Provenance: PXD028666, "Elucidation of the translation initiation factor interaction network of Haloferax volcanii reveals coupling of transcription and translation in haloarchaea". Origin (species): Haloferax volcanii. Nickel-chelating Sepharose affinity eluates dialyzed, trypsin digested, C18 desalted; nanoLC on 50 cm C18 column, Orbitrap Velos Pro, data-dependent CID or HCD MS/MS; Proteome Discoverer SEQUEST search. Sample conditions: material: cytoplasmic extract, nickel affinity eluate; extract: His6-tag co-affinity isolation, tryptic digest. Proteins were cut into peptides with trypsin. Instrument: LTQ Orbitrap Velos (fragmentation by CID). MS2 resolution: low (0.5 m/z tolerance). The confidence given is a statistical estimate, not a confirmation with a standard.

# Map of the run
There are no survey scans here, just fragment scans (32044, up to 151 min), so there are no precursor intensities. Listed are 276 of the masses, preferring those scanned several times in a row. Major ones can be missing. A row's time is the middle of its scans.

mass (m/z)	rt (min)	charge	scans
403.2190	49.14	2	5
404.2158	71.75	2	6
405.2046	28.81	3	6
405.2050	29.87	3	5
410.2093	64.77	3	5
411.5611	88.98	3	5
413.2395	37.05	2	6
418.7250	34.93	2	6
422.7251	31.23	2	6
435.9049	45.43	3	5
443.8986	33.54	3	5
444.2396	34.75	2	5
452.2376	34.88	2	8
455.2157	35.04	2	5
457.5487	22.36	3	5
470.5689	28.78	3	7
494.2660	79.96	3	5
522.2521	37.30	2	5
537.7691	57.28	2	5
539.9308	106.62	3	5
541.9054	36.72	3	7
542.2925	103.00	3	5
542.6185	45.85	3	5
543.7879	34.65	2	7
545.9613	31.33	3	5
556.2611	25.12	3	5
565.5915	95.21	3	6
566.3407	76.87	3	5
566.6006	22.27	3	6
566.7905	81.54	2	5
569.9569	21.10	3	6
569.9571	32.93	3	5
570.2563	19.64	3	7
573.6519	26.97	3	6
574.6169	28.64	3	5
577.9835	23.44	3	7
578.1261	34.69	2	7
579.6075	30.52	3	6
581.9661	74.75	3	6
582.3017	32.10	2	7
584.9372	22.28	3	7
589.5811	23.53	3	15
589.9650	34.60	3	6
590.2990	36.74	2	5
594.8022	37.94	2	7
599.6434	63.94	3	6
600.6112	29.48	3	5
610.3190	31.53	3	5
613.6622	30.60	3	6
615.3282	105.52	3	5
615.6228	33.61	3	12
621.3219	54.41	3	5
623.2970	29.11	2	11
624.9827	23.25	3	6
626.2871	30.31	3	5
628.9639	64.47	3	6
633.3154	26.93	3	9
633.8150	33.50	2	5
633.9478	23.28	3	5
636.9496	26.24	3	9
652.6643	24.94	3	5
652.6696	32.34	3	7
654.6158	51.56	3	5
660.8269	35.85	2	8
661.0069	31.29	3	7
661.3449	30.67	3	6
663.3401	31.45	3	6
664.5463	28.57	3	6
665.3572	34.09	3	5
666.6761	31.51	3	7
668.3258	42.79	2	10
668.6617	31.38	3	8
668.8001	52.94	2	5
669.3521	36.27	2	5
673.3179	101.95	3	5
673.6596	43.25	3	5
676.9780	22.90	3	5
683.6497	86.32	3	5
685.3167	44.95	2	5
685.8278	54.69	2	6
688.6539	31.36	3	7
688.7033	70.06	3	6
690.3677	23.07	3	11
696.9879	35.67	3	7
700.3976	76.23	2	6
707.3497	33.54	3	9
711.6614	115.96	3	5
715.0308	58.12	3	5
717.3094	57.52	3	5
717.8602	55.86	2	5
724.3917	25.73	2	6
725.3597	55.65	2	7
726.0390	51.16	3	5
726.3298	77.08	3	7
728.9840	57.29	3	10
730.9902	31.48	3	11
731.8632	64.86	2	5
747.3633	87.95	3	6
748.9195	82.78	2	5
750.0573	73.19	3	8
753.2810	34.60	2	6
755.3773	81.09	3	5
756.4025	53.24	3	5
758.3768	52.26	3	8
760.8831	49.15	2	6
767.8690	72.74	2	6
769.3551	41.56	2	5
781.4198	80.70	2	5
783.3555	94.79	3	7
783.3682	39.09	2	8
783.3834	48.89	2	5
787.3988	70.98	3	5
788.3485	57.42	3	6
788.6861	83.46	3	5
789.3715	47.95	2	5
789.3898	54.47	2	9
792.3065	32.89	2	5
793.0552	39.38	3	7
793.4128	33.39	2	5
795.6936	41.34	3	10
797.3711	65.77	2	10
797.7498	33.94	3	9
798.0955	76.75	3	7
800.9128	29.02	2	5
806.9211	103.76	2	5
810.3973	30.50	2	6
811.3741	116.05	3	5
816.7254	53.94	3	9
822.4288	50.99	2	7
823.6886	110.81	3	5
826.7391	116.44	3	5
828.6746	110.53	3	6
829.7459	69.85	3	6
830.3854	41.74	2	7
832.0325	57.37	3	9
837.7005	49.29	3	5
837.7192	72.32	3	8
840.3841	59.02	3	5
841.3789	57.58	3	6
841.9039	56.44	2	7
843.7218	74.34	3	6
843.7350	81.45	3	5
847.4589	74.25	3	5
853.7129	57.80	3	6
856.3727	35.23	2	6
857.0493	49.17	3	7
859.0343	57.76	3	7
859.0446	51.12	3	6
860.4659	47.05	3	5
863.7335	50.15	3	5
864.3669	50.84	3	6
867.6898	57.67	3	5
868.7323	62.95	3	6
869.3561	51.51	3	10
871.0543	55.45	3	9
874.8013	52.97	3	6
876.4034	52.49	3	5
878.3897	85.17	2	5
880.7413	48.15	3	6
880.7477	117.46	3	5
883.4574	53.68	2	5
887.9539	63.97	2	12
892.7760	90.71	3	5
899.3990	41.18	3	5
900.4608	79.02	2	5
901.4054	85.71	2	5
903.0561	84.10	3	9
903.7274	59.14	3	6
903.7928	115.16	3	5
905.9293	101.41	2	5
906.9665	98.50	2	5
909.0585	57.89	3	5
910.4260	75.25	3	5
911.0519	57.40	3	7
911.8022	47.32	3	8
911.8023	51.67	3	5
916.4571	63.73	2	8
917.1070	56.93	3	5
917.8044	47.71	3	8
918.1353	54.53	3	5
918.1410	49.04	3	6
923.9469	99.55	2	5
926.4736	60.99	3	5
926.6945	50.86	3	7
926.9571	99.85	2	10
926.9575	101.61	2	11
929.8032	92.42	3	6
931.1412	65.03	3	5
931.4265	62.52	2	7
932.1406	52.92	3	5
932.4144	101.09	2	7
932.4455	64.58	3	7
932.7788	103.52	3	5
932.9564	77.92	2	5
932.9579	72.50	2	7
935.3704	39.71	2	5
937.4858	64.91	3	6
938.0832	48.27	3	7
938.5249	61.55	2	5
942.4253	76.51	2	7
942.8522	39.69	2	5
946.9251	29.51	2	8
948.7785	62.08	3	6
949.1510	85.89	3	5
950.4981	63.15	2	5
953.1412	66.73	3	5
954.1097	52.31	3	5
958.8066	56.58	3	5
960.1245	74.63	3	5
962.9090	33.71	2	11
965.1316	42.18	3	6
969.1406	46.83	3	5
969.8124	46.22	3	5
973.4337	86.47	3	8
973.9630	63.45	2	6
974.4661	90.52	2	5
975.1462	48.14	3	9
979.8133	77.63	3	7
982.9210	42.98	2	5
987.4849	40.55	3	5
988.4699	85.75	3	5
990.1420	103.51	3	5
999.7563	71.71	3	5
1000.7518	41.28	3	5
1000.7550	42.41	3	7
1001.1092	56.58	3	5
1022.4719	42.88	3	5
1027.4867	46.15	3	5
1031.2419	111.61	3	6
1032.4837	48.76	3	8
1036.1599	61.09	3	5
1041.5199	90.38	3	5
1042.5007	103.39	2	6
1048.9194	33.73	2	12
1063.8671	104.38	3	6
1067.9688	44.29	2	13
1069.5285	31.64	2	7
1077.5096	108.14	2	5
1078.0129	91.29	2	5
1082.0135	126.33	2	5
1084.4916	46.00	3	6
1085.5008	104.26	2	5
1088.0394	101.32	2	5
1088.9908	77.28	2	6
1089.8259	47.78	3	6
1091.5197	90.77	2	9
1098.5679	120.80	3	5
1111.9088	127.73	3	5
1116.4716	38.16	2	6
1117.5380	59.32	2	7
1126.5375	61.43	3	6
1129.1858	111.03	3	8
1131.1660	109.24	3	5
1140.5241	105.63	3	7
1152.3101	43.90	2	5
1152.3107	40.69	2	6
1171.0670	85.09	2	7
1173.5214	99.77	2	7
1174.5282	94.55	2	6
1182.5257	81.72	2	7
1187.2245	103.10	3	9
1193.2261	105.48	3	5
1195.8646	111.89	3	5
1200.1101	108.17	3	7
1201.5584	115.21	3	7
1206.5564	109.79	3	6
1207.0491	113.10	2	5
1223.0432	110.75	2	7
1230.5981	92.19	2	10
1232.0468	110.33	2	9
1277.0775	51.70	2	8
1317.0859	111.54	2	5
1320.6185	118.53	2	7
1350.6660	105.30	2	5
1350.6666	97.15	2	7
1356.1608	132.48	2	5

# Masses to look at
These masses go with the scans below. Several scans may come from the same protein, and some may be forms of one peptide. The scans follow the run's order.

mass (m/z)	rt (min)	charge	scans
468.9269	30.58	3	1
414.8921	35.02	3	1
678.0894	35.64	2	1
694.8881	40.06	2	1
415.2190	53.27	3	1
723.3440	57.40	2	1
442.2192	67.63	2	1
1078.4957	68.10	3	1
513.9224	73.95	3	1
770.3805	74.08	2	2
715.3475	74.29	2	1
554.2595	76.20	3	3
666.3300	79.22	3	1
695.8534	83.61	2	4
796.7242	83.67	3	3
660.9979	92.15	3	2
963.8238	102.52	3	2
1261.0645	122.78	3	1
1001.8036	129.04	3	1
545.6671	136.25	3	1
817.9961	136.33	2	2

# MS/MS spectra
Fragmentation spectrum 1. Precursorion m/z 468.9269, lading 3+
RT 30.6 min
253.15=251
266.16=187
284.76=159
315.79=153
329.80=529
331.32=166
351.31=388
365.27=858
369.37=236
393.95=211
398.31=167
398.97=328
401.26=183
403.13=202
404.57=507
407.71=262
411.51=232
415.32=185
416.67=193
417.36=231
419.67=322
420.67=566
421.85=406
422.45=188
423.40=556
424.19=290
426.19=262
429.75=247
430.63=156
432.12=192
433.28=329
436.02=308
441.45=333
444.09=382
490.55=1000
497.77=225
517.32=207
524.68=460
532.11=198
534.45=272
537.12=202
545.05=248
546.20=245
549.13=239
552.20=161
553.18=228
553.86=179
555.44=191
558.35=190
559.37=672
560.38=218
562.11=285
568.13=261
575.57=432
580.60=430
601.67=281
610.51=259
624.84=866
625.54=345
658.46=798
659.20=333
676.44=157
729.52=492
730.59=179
Labelled peaks: 676.44 y8 | 559.37 b5 | 658.46 b6 | 729.52 b7 | 365.27 b7++ | 393.95 b8++ | 552.20 b12++ | 601.67 b13++ | 560.38 b5 13C | 730.59 b7 13C
Peptide matches:
1. M(+15.99)RGVVVAGTASGVGK, probability 0.80
Protein: Cobyrinate a,c-diamide synthase (cbiA, A0A384L560), if the peptide is right

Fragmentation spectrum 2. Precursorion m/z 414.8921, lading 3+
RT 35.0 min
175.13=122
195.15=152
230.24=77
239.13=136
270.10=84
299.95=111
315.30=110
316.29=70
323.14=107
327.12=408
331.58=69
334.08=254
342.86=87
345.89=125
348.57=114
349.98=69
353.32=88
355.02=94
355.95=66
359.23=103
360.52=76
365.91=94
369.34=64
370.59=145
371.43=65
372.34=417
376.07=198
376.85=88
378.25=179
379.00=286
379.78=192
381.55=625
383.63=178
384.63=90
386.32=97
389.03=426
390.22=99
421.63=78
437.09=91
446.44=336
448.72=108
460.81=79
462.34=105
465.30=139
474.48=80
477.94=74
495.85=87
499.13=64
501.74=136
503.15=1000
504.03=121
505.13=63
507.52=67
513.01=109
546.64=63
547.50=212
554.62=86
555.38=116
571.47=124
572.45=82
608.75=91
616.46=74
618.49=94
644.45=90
Labelled peaks: 175.13 y1 | 547.50 y4 | 618.49 y5 | 389.03 y7++ | 446.44 y8++ | 503.15 y9++ | 571.47 y10++ | 381.55 y10+++ | 239.13 b2
Peptide matches:
1. THLDSAAMKLR, probability 0.99
Protein: DUF2064 domain-containing protein (JK351_05125, A0A8T5BY75)

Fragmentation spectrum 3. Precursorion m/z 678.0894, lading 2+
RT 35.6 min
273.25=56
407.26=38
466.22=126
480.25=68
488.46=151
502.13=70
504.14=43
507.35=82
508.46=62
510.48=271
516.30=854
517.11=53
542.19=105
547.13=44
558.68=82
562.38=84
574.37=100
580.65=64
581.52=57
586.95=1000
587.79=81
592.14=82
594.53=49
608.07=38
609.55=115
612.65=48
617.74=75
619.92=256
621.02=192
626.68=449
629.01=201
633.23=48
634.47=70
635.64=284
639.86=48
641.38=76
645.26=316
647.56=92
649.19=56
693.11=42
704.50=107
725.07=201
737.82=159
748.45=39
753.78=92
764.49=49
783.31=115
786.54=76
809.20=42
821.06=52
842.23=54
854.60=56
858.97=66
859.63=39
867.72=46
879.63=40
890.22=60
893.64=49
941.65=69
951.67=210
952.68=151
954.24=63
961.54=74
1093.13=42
Labelled peaks: none
Peptide matches: no peptide assigned

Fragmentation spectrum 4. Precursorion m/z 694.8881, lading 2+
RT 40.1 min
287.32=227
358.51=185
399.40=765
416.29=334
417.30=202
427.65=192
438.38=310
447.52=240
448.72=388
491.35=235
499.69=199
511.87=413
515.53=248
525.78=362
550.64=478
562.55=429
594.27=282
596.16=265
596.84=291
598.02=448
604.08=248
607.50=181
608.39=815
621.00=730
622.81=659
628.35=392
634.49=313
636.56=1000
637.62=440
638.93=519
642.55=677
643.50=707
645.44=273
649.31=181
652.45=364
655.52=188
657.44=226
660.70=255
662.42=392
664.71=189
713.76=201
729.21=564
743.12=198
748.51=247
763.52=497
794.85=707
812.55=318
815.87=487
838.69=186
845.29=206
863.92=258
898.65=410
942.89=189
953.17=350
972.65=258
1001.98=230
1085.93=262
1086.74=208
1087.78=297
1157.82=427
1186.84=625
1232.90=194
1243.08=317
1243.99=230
Labelled peaks: 642.55 b6
Peptide matches:
1. MRGVVVAGTASGVGK, probability 0.60
Protein: Cobyrinate a,c-diamide synthase (cbiA, A0A384L560), if the peptide is right

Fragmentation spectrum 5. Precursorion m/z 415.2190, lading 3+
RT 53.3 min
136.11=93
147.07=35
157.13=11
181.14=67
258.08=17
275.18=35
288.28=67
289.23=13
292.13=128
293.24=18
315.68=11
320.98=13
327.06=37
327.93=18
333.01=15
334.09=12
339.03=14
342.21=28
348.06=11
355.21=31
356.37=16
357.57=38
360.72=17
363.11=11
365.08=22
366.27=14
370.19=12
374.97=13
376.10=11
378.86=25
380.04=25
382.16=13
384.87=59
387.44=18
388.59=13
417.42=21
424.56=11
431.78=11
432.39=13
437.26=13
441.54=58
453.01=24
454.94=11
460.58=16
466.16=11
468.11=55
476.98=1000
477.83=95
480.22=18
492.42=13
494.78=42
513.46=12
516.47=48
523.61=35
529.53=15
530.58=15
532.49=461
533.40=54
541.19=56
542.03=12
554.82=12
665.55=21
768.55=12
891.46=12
Labelled peaks: 288.28 y2 | 417.42 y3 | 516.47 y4 | 384.87 y6++ | 441.54 y7++ | 476.98 y8++ | 541.19 y9++ | 292.13 b2 | 275.18 b2-NH3 | 136.11 imm Y
Peptide matches:
1. YQALDHVELR, probability 0.99
Protein: Cobyrinate a,c-diamide synthase (cbiA, A0A384L560)

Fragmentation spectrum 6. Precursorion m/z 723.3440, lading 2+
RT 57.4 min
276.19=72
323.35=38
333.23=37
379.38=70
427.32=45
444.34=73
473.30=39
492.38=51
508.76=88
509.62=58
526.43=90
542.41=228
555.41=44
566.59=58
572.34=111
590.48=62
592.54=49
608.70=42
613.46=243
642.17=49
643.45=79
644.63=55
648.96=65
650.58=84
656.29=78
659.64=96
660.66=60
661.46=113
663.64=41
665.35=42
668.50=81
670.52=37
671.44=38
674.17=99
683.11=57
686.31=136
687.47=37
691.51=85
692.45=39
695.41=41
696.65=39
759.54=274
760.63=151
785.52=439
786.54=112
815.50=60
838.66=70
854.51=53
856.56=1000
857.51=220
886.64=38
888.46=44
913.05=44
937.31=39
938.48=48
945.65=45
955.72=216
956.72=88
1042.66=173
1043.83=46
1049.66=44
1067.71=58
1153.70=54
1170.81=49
Labelled peaks: 379.38 y3 | 542.41 y4 | 613.46 y5 | 785.52 y7 | 856.56 y8 | 955.72 y9 | 1042.66 y10 | 1170.81 y11 | 659.64 y12++ | 276.19 b3 | 590.48 b6 | 661.46 b7 | 1067.71 b11 | 1153.70 y11-NH3 | 650.58 y12-H2O++ | 473.30 b5-H2O | 572.34 b6-H2O | 643.45 b7-H2O | 815.50 b9-H2O | 1049.66 b11-H2O | 786.54 y7 13C | 857.51 y8 13C | 956.72 y9 13C | 1043.83 y10 13C
Peptide matches:
1. AGM(+15.99)QSVAATAYGFR, probability 0.99
Protein: Cobyrinate a,c-diamide synthase (cbiA, A0A384L560)

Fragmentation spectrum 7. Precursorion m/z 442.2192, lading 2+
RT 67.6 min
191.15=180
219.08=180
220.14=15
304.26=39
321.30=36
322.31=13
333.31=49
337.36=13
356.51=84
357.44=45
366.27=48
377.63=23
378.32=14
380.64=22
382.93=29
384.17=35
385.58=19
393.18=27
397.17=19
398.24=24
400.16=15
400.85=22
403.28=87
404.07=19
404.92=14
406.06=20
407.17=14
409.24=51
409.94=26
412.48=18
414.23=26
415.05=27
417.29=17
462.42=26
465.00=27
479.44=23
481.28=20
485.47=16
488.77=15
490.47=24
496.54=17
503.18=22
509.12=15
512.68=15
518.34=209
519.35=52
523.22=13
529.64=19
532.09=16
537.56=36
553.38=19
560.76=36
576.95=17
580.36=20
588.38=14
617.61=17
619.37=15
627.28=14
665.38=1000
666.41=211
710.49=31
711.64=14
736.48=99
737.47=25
Labelled peaks: 304.26 y2 | 403.28 y3 | 518.34 y4 | 665.38 y5 | 333.31 y5++ | 736.48 y6 | 219.08 b2 | 366.27 b3 | 580.36 b5 | 191.15 a2 | 519.35 y4 13C | 666.41 y5 13C | 737.47 y6 13C
Peptide matches:
1. FAFDVER, probability 0.99
Protein: Cobyrinate a,c-diamide synthase (cbiA, A0A384L560)

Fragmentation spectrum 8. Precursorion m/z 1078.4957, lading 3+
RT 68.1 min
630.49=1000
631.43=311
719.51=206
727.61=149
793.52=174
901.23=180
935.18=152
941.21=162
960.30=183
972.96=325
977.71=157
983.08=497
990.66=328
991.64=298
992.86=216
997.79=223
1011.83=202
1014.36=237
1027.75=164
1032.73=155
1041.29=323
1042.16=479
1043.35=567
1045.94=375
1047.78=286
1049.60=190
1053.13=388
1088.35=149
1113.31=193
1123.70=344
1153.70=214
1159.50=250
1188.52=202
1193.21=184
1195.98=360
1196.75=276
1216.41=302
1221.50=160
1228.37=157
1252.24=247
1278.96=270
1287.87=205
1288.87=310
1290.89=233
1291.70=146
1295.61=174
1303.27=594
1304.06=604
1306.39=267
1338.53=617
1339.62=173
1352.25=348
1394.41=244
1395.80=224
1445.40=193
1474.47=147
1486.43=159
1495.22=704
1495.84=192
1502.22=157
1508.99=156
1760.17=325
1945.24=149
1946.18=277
Labelled peaks: 630.49 y6 | 990.66 y10 | 1153.70 y11 | 719.51 y13++ | 1159.50 y21++ | 1252.24 y23++ | 1287.87 y24++ | 1338.53 y25++ | 1445.40 y27++ | 983.08 y28+++ | 1041.29 b20++ | 901.23 b26+++ | 631.43 y6 13C
Peptide matches:
1. ATDGTLTADAGETLRGHEFHYSSADPATDAR, probability 0.90
Protein: Cobyrinate a,c-diamide synthase (cbiA, A0A384L560)

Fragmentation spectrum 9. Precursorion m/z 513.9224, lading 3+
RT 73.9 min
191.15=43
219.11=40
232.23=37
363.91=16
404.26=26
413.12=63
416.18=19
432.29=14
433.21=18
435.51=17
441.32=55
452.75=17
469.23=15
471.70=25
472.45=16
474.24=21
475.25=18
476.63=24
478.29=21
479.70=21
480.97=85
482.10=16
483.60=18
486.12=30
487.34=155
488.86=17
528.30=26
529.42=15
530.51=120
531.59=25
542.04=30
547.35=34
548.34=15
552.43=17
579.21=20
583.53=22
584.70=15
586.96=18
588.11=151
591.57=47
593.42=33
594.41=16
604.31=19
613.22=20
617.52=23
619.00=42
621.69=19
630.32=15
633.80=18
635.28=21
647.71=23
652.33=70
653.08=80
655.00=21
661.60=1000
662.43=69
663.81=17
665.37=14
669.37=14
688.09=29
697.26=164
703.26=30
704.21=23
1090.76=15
Labelled peaks: 232.23 y2 | 480.97 y9++ | 530.51 y10++ | 588.11 y11++ | 661.60 y12++ | 697.26 y13++ | 219.11 b2 | 655.00 b12++ | 652.33 y12-H2O++ | 191.15 a2
Peptide matches:
1. FAFDVERGTGIDGR, probability 0.99
Protein: Cobyrinate a,c-diamide synthase (cbiA, A0A384L560)

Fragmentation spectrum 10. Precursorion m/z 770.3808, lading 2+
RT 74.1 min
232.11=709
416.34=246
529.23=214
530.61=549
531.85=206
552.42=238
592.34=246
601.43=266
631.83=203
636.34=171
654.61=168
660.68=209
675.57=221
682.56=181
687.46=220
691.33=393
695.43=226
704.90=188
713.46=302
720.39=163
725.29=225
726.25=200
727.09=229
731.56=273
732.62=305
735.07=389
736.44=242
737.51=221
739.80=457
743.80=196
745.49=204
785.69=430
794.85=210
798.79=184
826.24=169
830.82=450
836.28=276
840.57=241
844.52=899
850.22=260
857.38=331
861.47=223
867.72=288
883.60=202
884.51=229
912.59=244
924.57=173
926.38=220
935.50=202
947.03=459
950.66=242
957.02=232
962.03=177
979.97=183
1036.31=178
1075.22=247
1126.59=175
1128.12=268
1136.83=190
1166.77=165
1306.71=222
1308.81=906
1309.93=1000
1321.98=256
Labelled peaks: 232.11 y2 | 675.57 y7 | 416.34 y8++ | 530.61 y10++ | 1321.98 y12 | 1308.81 b12 | 601.43 y6-NH3 | 691.33 b6-H2O | 552.42 a5
Peptide matches:
1. FAFDVERGTGIDGR, probability 0.90
Protein: Cobyrinate a,c-diamide synthase (cbiA, A0A384L560)

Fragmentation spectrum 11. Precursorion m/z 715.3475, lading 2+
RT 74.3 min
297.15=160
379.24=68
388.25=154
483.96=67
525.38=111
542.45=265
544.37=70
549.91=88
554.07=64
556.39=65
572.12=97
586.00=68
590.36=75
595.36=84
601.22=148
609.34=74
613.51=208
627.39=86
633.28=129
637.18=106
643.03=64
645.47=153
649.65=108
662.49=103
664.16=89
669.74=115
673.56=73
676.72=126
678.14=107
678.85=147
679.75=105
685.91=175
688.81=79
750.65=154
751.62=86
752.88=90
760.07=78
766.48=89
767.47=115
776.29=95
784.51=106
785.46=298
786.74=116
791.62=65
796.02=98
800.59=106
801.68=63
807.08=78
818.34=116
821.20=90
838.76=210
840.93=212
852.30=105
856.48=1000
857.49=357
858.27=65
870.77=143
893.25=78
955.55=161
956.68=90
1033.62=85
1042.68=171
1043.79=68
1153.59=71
Against scan 6, the neutral mass is about 15.99 Da lighter. Shared peaks include scan 6's y3, y4, y5, y7, y8, y9 and y10. Moved by the same mass: that scan's b7 to 645.47.
Labelled peaks: 379.24 y3 | 542.45 y4 | 613.51 y5 | 785.46 y7 | 856.48 y8 | 955.55 y9 | 1042.68 y10 | 586.00 y11++ | 388.25 b4 | 645.47 b7 | 525.38 y4-NH3 | 595.36 y5-H2O | 767.47 y7-H2O | 1153.59 y11-NH3 | 556.39 b6-H2O | 627.39 b7-H2O | 1033.62 b11-H2O | 857.49 y8 13C | 956.68 y9 13C | 1043.79 y10 13C
Peptide matches:
1. AGMQSVAATAYGFR, probability 0.99
Protein: Cobyrinate a,c-diamide synthase (cbiA, A0A384L560)

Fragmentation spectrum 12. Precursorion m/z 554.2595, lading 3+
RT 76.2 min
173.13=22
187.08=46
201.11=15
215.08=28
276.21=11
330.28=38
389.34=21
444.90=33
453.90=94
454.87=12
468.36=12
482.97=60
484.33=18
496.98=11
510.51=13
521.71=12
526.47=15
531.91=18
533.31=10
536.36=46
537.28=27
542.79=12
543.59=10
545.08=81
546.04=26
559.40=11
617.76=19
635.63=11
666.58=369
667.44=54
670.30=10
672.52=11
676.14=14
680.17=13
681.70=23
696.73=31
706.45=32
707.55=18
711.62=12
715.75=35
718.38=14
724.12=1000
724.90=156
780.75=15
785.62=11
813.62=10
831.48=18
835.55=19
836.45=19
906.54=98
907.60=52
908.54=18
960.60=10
Labelled peaks: 666.58 y11++ | 724.12 y12++ | 482.97 y12+++ | 215.08 b2 | 330.28 b3 | 187.08 a2
Peptide matches:
1. TLDPWLEGDDGMRR, probability 0.75
Protein: Cobyrinate a,c-diamide synthase (cbiA, A0A384L560), if the peptide is right

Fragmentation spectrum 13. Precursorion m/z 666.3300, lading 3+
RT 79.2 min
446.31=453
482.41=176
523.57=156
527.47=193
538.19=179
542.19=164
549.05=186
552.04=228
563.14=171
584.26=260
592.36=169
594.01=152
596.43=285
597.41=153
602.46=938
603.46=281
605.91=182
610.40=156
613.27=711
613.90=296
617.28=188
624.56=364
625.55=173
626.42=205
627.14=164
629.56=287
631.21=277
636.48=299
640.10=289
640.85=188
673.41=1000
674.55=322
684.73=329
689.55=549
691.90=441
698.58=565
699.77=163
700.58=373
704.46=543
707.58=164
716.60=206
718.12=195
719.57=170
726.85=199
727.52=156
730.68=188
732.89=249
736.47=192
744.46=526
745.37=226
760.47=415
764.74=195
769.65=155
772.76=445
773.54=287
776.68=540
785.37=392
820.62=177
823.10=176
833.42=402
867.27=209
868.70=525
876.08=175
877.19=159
Labelled peaks: 446.31 y4 | 602.46 y6 | 673.41 y7 | 772.76 y8 | 594.01 y12++ | 867.27 y17++ | 613.27 b11++ | 698.58 b13++ | 726.85 b14++ | 776.68 b15++ | 868.70 b17++ | 603.46 y6 13C | 674.55 y7 13C
Peptide matches:
1. TYADRM(+15.99)GIDADVAGVIASR, probability 0.99
Protein: Cobyrinate a,c-diamide synthase (cbiA, A0A384L560)

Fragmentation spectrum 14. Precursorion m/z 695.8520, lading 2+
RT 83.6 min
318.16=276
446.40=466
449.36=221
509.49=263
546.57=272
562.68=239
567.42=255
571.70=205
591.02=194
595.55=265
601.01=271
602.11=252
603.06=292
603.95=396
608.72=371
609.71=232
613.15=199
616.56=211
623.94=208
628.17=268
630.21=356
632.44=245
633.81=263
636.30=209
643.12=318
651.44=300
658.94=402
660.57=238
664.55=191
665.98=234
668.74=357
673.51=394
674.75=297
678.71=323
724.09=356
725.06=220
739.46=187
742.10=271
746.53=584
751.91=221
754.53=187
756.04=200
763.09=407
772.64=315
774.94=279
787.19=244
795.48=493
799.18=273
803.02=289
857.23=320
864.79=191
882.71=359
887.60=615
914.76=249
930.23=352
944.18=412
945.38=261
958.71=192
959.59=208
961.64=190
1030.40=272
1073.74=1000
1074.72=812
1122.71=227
Relative to scan 13, the neutral mass is about 606.28 Da lighter. The peaks in common include that scan's y4, y7 and y8.
Labelled peaks: 446.40 y4 | 673.51 y7 | 772.64 y8 | 887.60 y9 | 958.71 y10 | 1073.74 y11 | 318.16 b3 | 754.53 y8-H2O | 1074.72 y11 13C
Peptide matches:
1. M(+15.99)GIDADVAGVIASR, probability 0.99
Protein: Cobyrinate a,c-diamide synthase (cbiA, A0A384L560)

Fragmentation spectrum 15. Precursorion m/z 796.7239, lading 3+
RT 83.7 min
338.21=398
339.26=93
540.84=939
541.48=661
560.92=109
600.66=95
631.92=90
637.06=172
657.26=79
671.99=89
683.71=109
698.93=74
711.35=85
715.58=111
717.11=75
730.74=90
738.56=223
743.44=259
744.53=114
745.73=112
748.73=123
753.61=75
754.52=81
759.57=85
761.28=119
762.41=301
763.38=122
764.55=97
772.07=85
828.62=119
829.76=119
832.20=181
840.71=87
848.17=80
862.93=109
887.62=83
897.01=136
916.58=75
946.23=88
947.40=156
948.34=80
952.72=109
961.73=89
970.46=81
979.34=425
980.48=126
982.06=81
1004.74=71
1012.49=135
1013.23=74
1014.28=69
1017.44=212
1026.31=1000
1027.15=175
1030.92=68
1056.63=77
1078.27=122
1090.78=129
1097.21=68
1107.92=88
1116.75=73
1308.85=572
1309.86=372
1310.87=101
Labelled peaks: 338.21 y2 | 738.56 y6 | 762.41 y14++ | 840.71 y15++ | 560.92 y15+++ | 637.06 y17+++ | 1012.49 y18++ | 540.84 b10++ | 961.73 b18++ | 1026.31 b19++ | 1107.92 b20++ | 753.61 y14-H2O++ | 952.72 b18-H2O++ | 683.71 y12++ or b13++ | 1308.85 y11 or b12
Peptide matches:
1. FAFDVERGTGIDGREGLTEYR, probability 0.99
Protein: Cobyrinate a,c-diamide synthase (cbiA, A0A384L560)

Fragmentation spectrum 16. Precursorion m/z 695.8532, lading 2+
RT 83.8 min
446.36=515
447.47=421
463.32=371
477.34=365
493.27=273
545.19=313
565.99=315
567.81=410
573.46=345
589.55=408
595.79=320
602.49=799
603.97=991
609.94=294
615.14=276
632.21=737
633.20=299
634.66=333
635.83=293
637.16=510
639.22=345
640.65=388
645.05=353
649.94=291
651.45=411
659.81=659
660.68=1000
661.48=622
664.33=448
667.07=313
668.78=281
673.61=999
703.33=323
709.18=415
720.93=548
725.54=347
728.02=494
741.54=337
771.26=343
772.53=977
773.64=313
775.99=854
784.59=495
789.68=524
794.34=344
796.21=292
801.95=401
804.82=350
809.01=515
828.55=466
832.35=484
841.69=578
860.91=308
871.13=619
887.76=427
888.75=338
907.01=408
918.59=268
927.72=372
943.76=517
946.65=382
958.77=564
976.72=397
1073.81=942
Same precursor as scan 14 and at about the same time. The peaks in common include that scan's y4, y7, y8, y9, y10 and y11.
Labelled peaks: 446.36 y4 | 602.49 y6 | 673.61 y7 | 772.53 y8 | 887.76 y9 | 958.77 y10 | 1073.81 y11 | 789.68 b8 | 773.64 y8 13C
Peptide matches:
1. M(+15.99)GIDADVAGVIASR, probability 0.99
Protein: Cobyrinate a,c-diamide synthase (cbiA, A0A384L560)

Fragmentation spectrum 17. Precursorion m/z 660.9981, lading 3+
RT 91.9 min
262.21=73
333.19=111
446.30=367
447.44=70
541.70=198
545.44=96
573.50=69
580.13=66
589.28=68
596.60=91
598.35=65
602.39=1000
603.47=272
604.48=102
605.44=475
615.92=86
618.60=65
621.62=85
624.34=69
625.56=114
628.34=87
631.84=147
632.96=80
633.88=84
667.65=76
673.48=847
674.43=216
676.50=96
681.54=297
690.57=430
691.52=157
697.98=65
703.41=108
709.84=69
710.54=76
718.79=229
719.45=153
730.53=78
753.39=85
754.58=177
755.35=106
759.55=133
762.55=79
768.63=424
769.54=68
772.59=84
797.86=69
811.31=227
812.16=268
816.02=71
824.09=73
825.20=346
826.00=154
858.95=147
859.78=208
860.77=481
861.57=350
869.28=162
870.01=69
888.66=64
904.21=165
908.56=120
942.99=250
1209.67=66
Against scan 13, the neutral mass is about 16.00 Da lighter. Shared peaks include scan 13's y4, y6, y7 and y8. Moved by the same mass, divided by the ion's charge: that scan's b11++ to 605.44, b13++ to 690.57, b14++ to 718.79, b15++ to 768.63, b17++ to 860.77.
Labelled peaks: 262.21 y2 | 333.19 y3 | 446.30 y4 | 545.44 y5 | 602.39 y6 | 673.48 y7 | 772.59 y8 | 858.95 y17++ | 908.56 b8 | 1209.67 b11 | 605.44 b11++ | 690.57 b13++ | 718.79 b14++ | 768.63 b15++ | 825.20 b16++ | 860.77 b17++ | 904.21 b18++ | 754.58 y8-H2O | 589.28 b5-H2O | 681.54 b13-H2O++ | 709.84 b14-H2O++ | 759.55 b15-H2O++ | 816.02 b16-H2O++ | 447.44 y4 13C | 603.47 y6 13C | 674.43 y7 13C
Peptide matches:
1. TYADRMGIDADVAGVIASR, probability 0.99
Protein: Cobyrinate a,c-diamide synthase (cbiA, A0A384L560)

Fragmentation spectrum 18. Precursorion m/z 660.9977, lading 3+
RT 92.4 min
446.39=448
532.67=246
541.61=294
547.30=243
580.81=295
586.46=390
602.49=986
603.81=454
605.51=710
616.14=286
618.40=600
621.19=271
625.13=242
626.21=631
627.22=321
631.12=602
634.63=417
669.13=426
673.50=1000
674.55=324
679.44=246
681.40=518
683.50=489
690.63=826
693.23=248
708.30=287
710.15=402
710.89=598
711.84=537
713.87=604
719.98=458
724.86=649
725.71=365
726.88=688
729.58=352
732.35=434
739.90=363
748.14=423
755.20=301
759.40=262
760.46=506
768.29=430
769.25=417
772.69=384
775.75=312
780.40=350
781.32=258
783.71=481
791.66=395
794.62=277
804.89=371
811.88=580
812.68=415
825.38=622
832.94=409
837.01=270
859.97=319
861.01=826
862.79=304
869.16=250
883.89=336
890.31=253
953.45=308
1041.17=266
Same precursor as scan 17 and at about the same time. Shared peaks include scan 17's b11++, b13++, y4, y6, y7 and y8.
Labelled peaks: 446.39 y4 | 602.49 y6 | 673.50 y7 | 772.69 y8 | 605.51 b11++ | 690.63 b13++ | 759.40 b15-H2O++ | 674.55 y7 13C
Peptide matches:
1. TYADRMGIDADVAGVIASR, probability 0.90
Protein: Cobyrinate a,c-diamide synthase (cbiA, A0A384L560)

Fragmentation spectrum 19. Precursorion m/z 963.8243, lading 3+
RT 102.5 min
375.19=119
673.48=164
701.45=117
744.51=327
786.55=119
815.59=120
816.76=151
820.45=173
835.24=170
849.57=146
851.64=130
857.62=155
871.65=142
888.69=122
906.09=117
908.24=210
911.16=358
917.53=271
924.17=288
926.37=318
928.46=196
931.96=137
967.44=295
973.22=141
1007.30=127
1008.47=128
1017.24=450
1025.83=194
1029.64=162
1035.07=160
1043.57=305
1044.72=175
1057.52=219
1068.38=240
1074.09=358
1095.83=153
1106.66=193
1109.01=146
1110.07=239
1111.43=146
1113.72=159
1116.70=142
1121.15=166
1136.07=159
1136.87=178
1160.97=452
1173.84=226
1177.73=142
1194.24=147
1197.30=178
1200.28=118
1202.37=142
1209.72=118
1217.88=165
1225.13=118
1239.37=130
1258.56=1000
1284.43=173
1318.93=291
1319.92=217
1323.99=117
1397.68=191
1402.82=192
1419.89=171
Labelled peaks: 375.19 y3 | 673.48 y6 | 744.51 y7 | 857.62 y8 | 1043.57 y10 | 786.55 y15++ | 1007.30 y19++ | 1136.07 y21++ | 926.37 y25+++ | 1318.93 b11 | 1419.89 b12 | 888.69 b15++ | 924.17 b16++ | 1017.24 b18++ | 1109.01 b20++ | 1258.56 b23++ | 1402.82 b12-NH3 | 815.59 b14-H2O++ | 849.57 a7 | 1044.72 y10 13C | 1319.92 b11 13C
Peptide matches:
1. IYQTIEEREGVTLDQAGEIAQAVEAR, probability 0.90
Protein: DNA-directed RNA polymerase subunit Rpo1C (rpoA2, A0A558GCB9)

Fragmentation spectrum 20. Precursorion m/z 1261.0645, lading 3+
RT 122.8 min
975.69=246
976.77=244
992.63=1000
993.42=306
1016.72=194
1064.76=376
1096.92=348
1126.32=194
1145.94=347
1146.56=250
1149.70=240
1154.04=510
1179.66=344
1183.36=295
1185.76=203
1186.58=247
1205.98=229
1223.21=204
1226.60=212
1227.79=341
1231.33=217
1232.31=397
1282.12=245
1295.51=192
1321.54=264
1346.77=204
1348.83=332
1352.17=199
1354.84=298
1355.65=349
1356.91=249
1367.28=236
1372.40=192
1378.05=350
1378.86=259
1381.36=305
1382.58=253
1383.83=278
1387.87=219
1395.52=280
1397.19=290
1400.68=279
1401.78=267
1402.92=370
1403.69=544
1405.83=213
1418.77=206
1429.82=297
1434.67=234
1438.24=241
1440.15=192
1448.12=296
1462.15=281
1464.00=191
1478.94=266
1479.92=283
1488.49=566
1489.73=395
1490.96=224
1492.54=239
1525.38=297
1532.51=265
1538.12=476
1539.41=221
Labelled peaks: none
Peptide matches: none found

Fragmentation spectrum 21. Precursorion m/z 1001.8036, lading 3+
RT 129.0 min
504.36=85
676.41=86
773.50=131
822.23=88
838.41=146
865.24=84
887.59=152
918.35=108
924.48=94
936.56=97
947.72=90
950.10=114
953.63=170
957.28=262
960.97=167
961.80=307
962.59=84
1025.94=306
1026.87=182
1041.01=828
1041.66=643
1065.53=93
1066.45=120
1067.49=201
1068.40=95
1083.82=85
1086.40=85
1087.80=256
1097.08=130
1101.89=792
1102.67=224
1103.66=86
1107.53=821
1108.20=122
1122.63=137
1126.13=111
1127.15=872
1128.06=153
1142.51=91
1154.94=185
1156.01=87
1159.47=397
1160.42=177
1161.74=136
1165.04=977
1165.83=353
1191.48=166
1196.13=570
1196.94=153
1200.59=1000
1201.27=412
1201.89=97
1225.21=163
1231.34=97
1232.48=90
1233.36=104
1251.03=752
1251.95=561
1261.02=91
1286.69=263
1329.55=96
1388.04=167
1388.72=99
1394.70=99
Labelled peaks: 504.36 y4 | 1161.74 y10 | 838.41 y15++ | 887.59 y16++ | 960.97 y17++ | 1025.94 y18++ | 1107.53 y19++ | 1165.04 y20++ | 676.41 b7 | 1329.55 b12 | 1251.03 y22++ or b23++
Peptide matches:
1. TDTDATADYEFVDDAIVDVVESKELSR, probability 0.90
Protein: DNA-directed RNA polymerase subunit Rpo1C (rpoA2, A0A558GCB9)

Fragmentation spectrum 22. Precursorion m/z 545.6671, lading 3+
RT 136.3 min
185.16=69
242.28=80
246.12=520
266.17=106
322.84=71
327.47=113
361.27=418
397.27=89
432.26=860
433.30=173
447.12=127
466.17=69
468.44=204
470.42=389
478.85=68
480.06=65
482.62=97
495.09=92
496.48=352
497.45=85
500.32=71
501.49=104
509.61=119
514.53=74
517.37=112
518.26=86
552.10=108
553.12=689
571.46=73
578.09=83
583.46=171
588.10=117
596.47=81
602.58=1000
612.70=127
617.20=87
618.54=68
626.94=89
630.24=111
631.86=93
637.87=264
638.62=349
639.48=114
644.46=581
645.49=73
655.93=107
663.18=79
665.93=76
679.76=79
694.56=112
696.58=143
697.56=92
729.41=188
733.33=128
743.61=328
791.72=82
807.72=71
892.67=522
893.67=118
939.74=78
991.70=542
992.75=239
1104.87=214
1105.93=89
Labelled peaks: 246.12 y2 | 361.27 y3 | 432.26 y4 | 644.46 y6 | 322.84 y6++ | 743.61 y7 | 939.74 y9 | 470.42 y9++ | 733.33 y14++ | 242.28 b3 | 468.44 b5 | 583.46 b6 | 696.58 b7 | 397.27 b8++ | 892.67 b9 | 447.12 b9++ | 991.70 b10 | 496.48 b10++ | 1104.87 b11 | 553.12 b11++ | 602.58 b12++ | 637.87 b13++ | 433.30 y4 13C | 645.49 y6 13C | 893.67 b9 13C | 992.75 b10 13C | 1105.93 b11 13C
Peptide matches:
1. VAALLDLPVVLVADAR, probability 0.99
Protein: Cobyrinate a,c-diamide synthase (cbiA, A0A384L560)

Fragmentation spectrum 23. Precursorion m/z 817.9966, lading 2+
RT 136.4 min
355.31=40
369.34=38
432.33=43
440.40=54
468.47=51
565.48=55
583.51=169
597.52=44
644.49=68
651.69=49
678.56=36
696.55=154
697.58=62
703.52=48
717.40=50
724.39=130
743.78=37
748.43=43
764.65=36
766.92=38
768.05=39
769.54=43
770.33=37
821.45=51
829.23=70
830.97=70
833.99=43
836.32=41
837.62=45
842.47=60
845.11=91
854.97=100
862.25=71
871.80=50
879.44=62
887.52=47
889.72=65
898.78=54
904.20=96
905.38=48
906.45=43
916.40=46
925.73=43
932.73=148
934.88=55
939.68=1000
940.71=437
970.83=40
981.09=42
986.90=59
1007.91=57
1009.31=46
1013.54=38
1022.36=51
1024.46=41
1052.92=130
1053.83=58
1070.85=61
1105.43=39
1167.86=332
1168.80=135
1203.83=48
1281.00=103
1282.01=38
Same neutral mass as scan 22, at another charge and at about the same time. The peaks in common include scan 22's b5, b6, b7, y4, y6 and y9.
Labelled peaks: 432.33 y4 | 644.49 y6 | 939.68 y9 | 1052.92 y10 | 1167.86 y11 | 1281.00 y12 | 355.31 b4 | 468.47 b5 | 583.51 b6 | 696.55 b7 | 1203.83 b12 | 724.39 y14-H2O++ | 565.48 b6-H2O | 678.56 b7-H2O | 440.40 a5 | 940.71 y9 13C | 1053.83 y10 13C | 1168.80 y11 13C | 1282.01 y12 13C
Peptide matches:
1. VAALLDLPVVLVADAR, probability 0.99
Protein: Cobyrinate a,c-diamide synthase (cbiA, A0A384L560)

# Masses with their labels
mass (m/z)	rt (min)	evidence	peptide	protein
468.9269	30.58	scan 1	M(+15.99)RGVVVAGTASGVGK (uncertain)	cbiA, if the peptide is right
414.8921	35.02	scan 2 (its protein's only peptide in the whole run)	THLDSAAMKLR	DUF2064 domain-containing protein (A0A8T5BY75) (rests on one peptide)
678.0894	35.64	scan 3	unassigned	-
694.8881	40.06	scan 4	MRGVVVAGTASGVGK (uncertain)	cbiA, if the peptide is right
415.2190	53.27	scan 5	YQALDHVELR	cbiA
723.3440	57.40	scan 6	AGM(+15.99)QSVAATAYGFR	cbiA
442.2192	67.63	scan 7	FAFDVER	cbiA
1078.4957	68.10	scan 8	ATDGTLTADAGETLRGHEFHYSSADPATDAR	cbiA
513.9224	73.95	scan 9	FAFDVERGTGIDGR	cbiA
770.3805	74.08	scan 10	FAFDVERGTGIDGR	cbiA
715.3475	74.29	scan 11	AGMQSVAATAYGFR	cbiA
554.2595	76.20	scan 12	TLDPWLEGDDGMRR (uncertain)	cbiA, if the peptide is right
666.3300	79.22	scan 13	TYADRM(+15.99)GIDADVAGVIASR	cbiA
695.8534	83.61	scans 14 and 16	M(+15.99)GIDADVAGVIASR	cbiA
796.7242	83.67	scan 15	FAFDVERGTGIDGREGLTEYR	cbiA
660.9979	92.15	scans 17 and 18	TYADRMGIDADVAGVIASR	cbiA
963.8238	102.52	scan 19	IYQTIEEREGVTLDQAGEIAQAVEAR	rpoA2
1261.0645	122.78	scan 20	unassigned	-
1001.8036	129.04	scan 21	TDTDATADYEFVDDAIVDVVESKELSR	rpoA2
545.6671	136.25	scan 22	VAALLDLPVVLVADAR	cbiA
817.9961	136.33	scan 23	VAALLDLPVVLVADAR	cbiA

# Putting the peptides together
- Scans 5, 6, 7, 8, 9, 10, 11, 13, 14, 15, 16, 17, 18, 22 and 23: 9 peptides of Cobyrinate a,c-diamide synthase (cbiA, A0A384L560). These scans cover residues 99-147 and 357-418 of its 442 residues. Scans 1, 4 and 12 may belong here too.
- Scans 19 and 21: 2 peptides of DNA-directed RNA polymerase subunit Rpo1C (rpoA2, A0A558GCB9). These scans cover residues 2-28 and 34-59 of its 419 residues.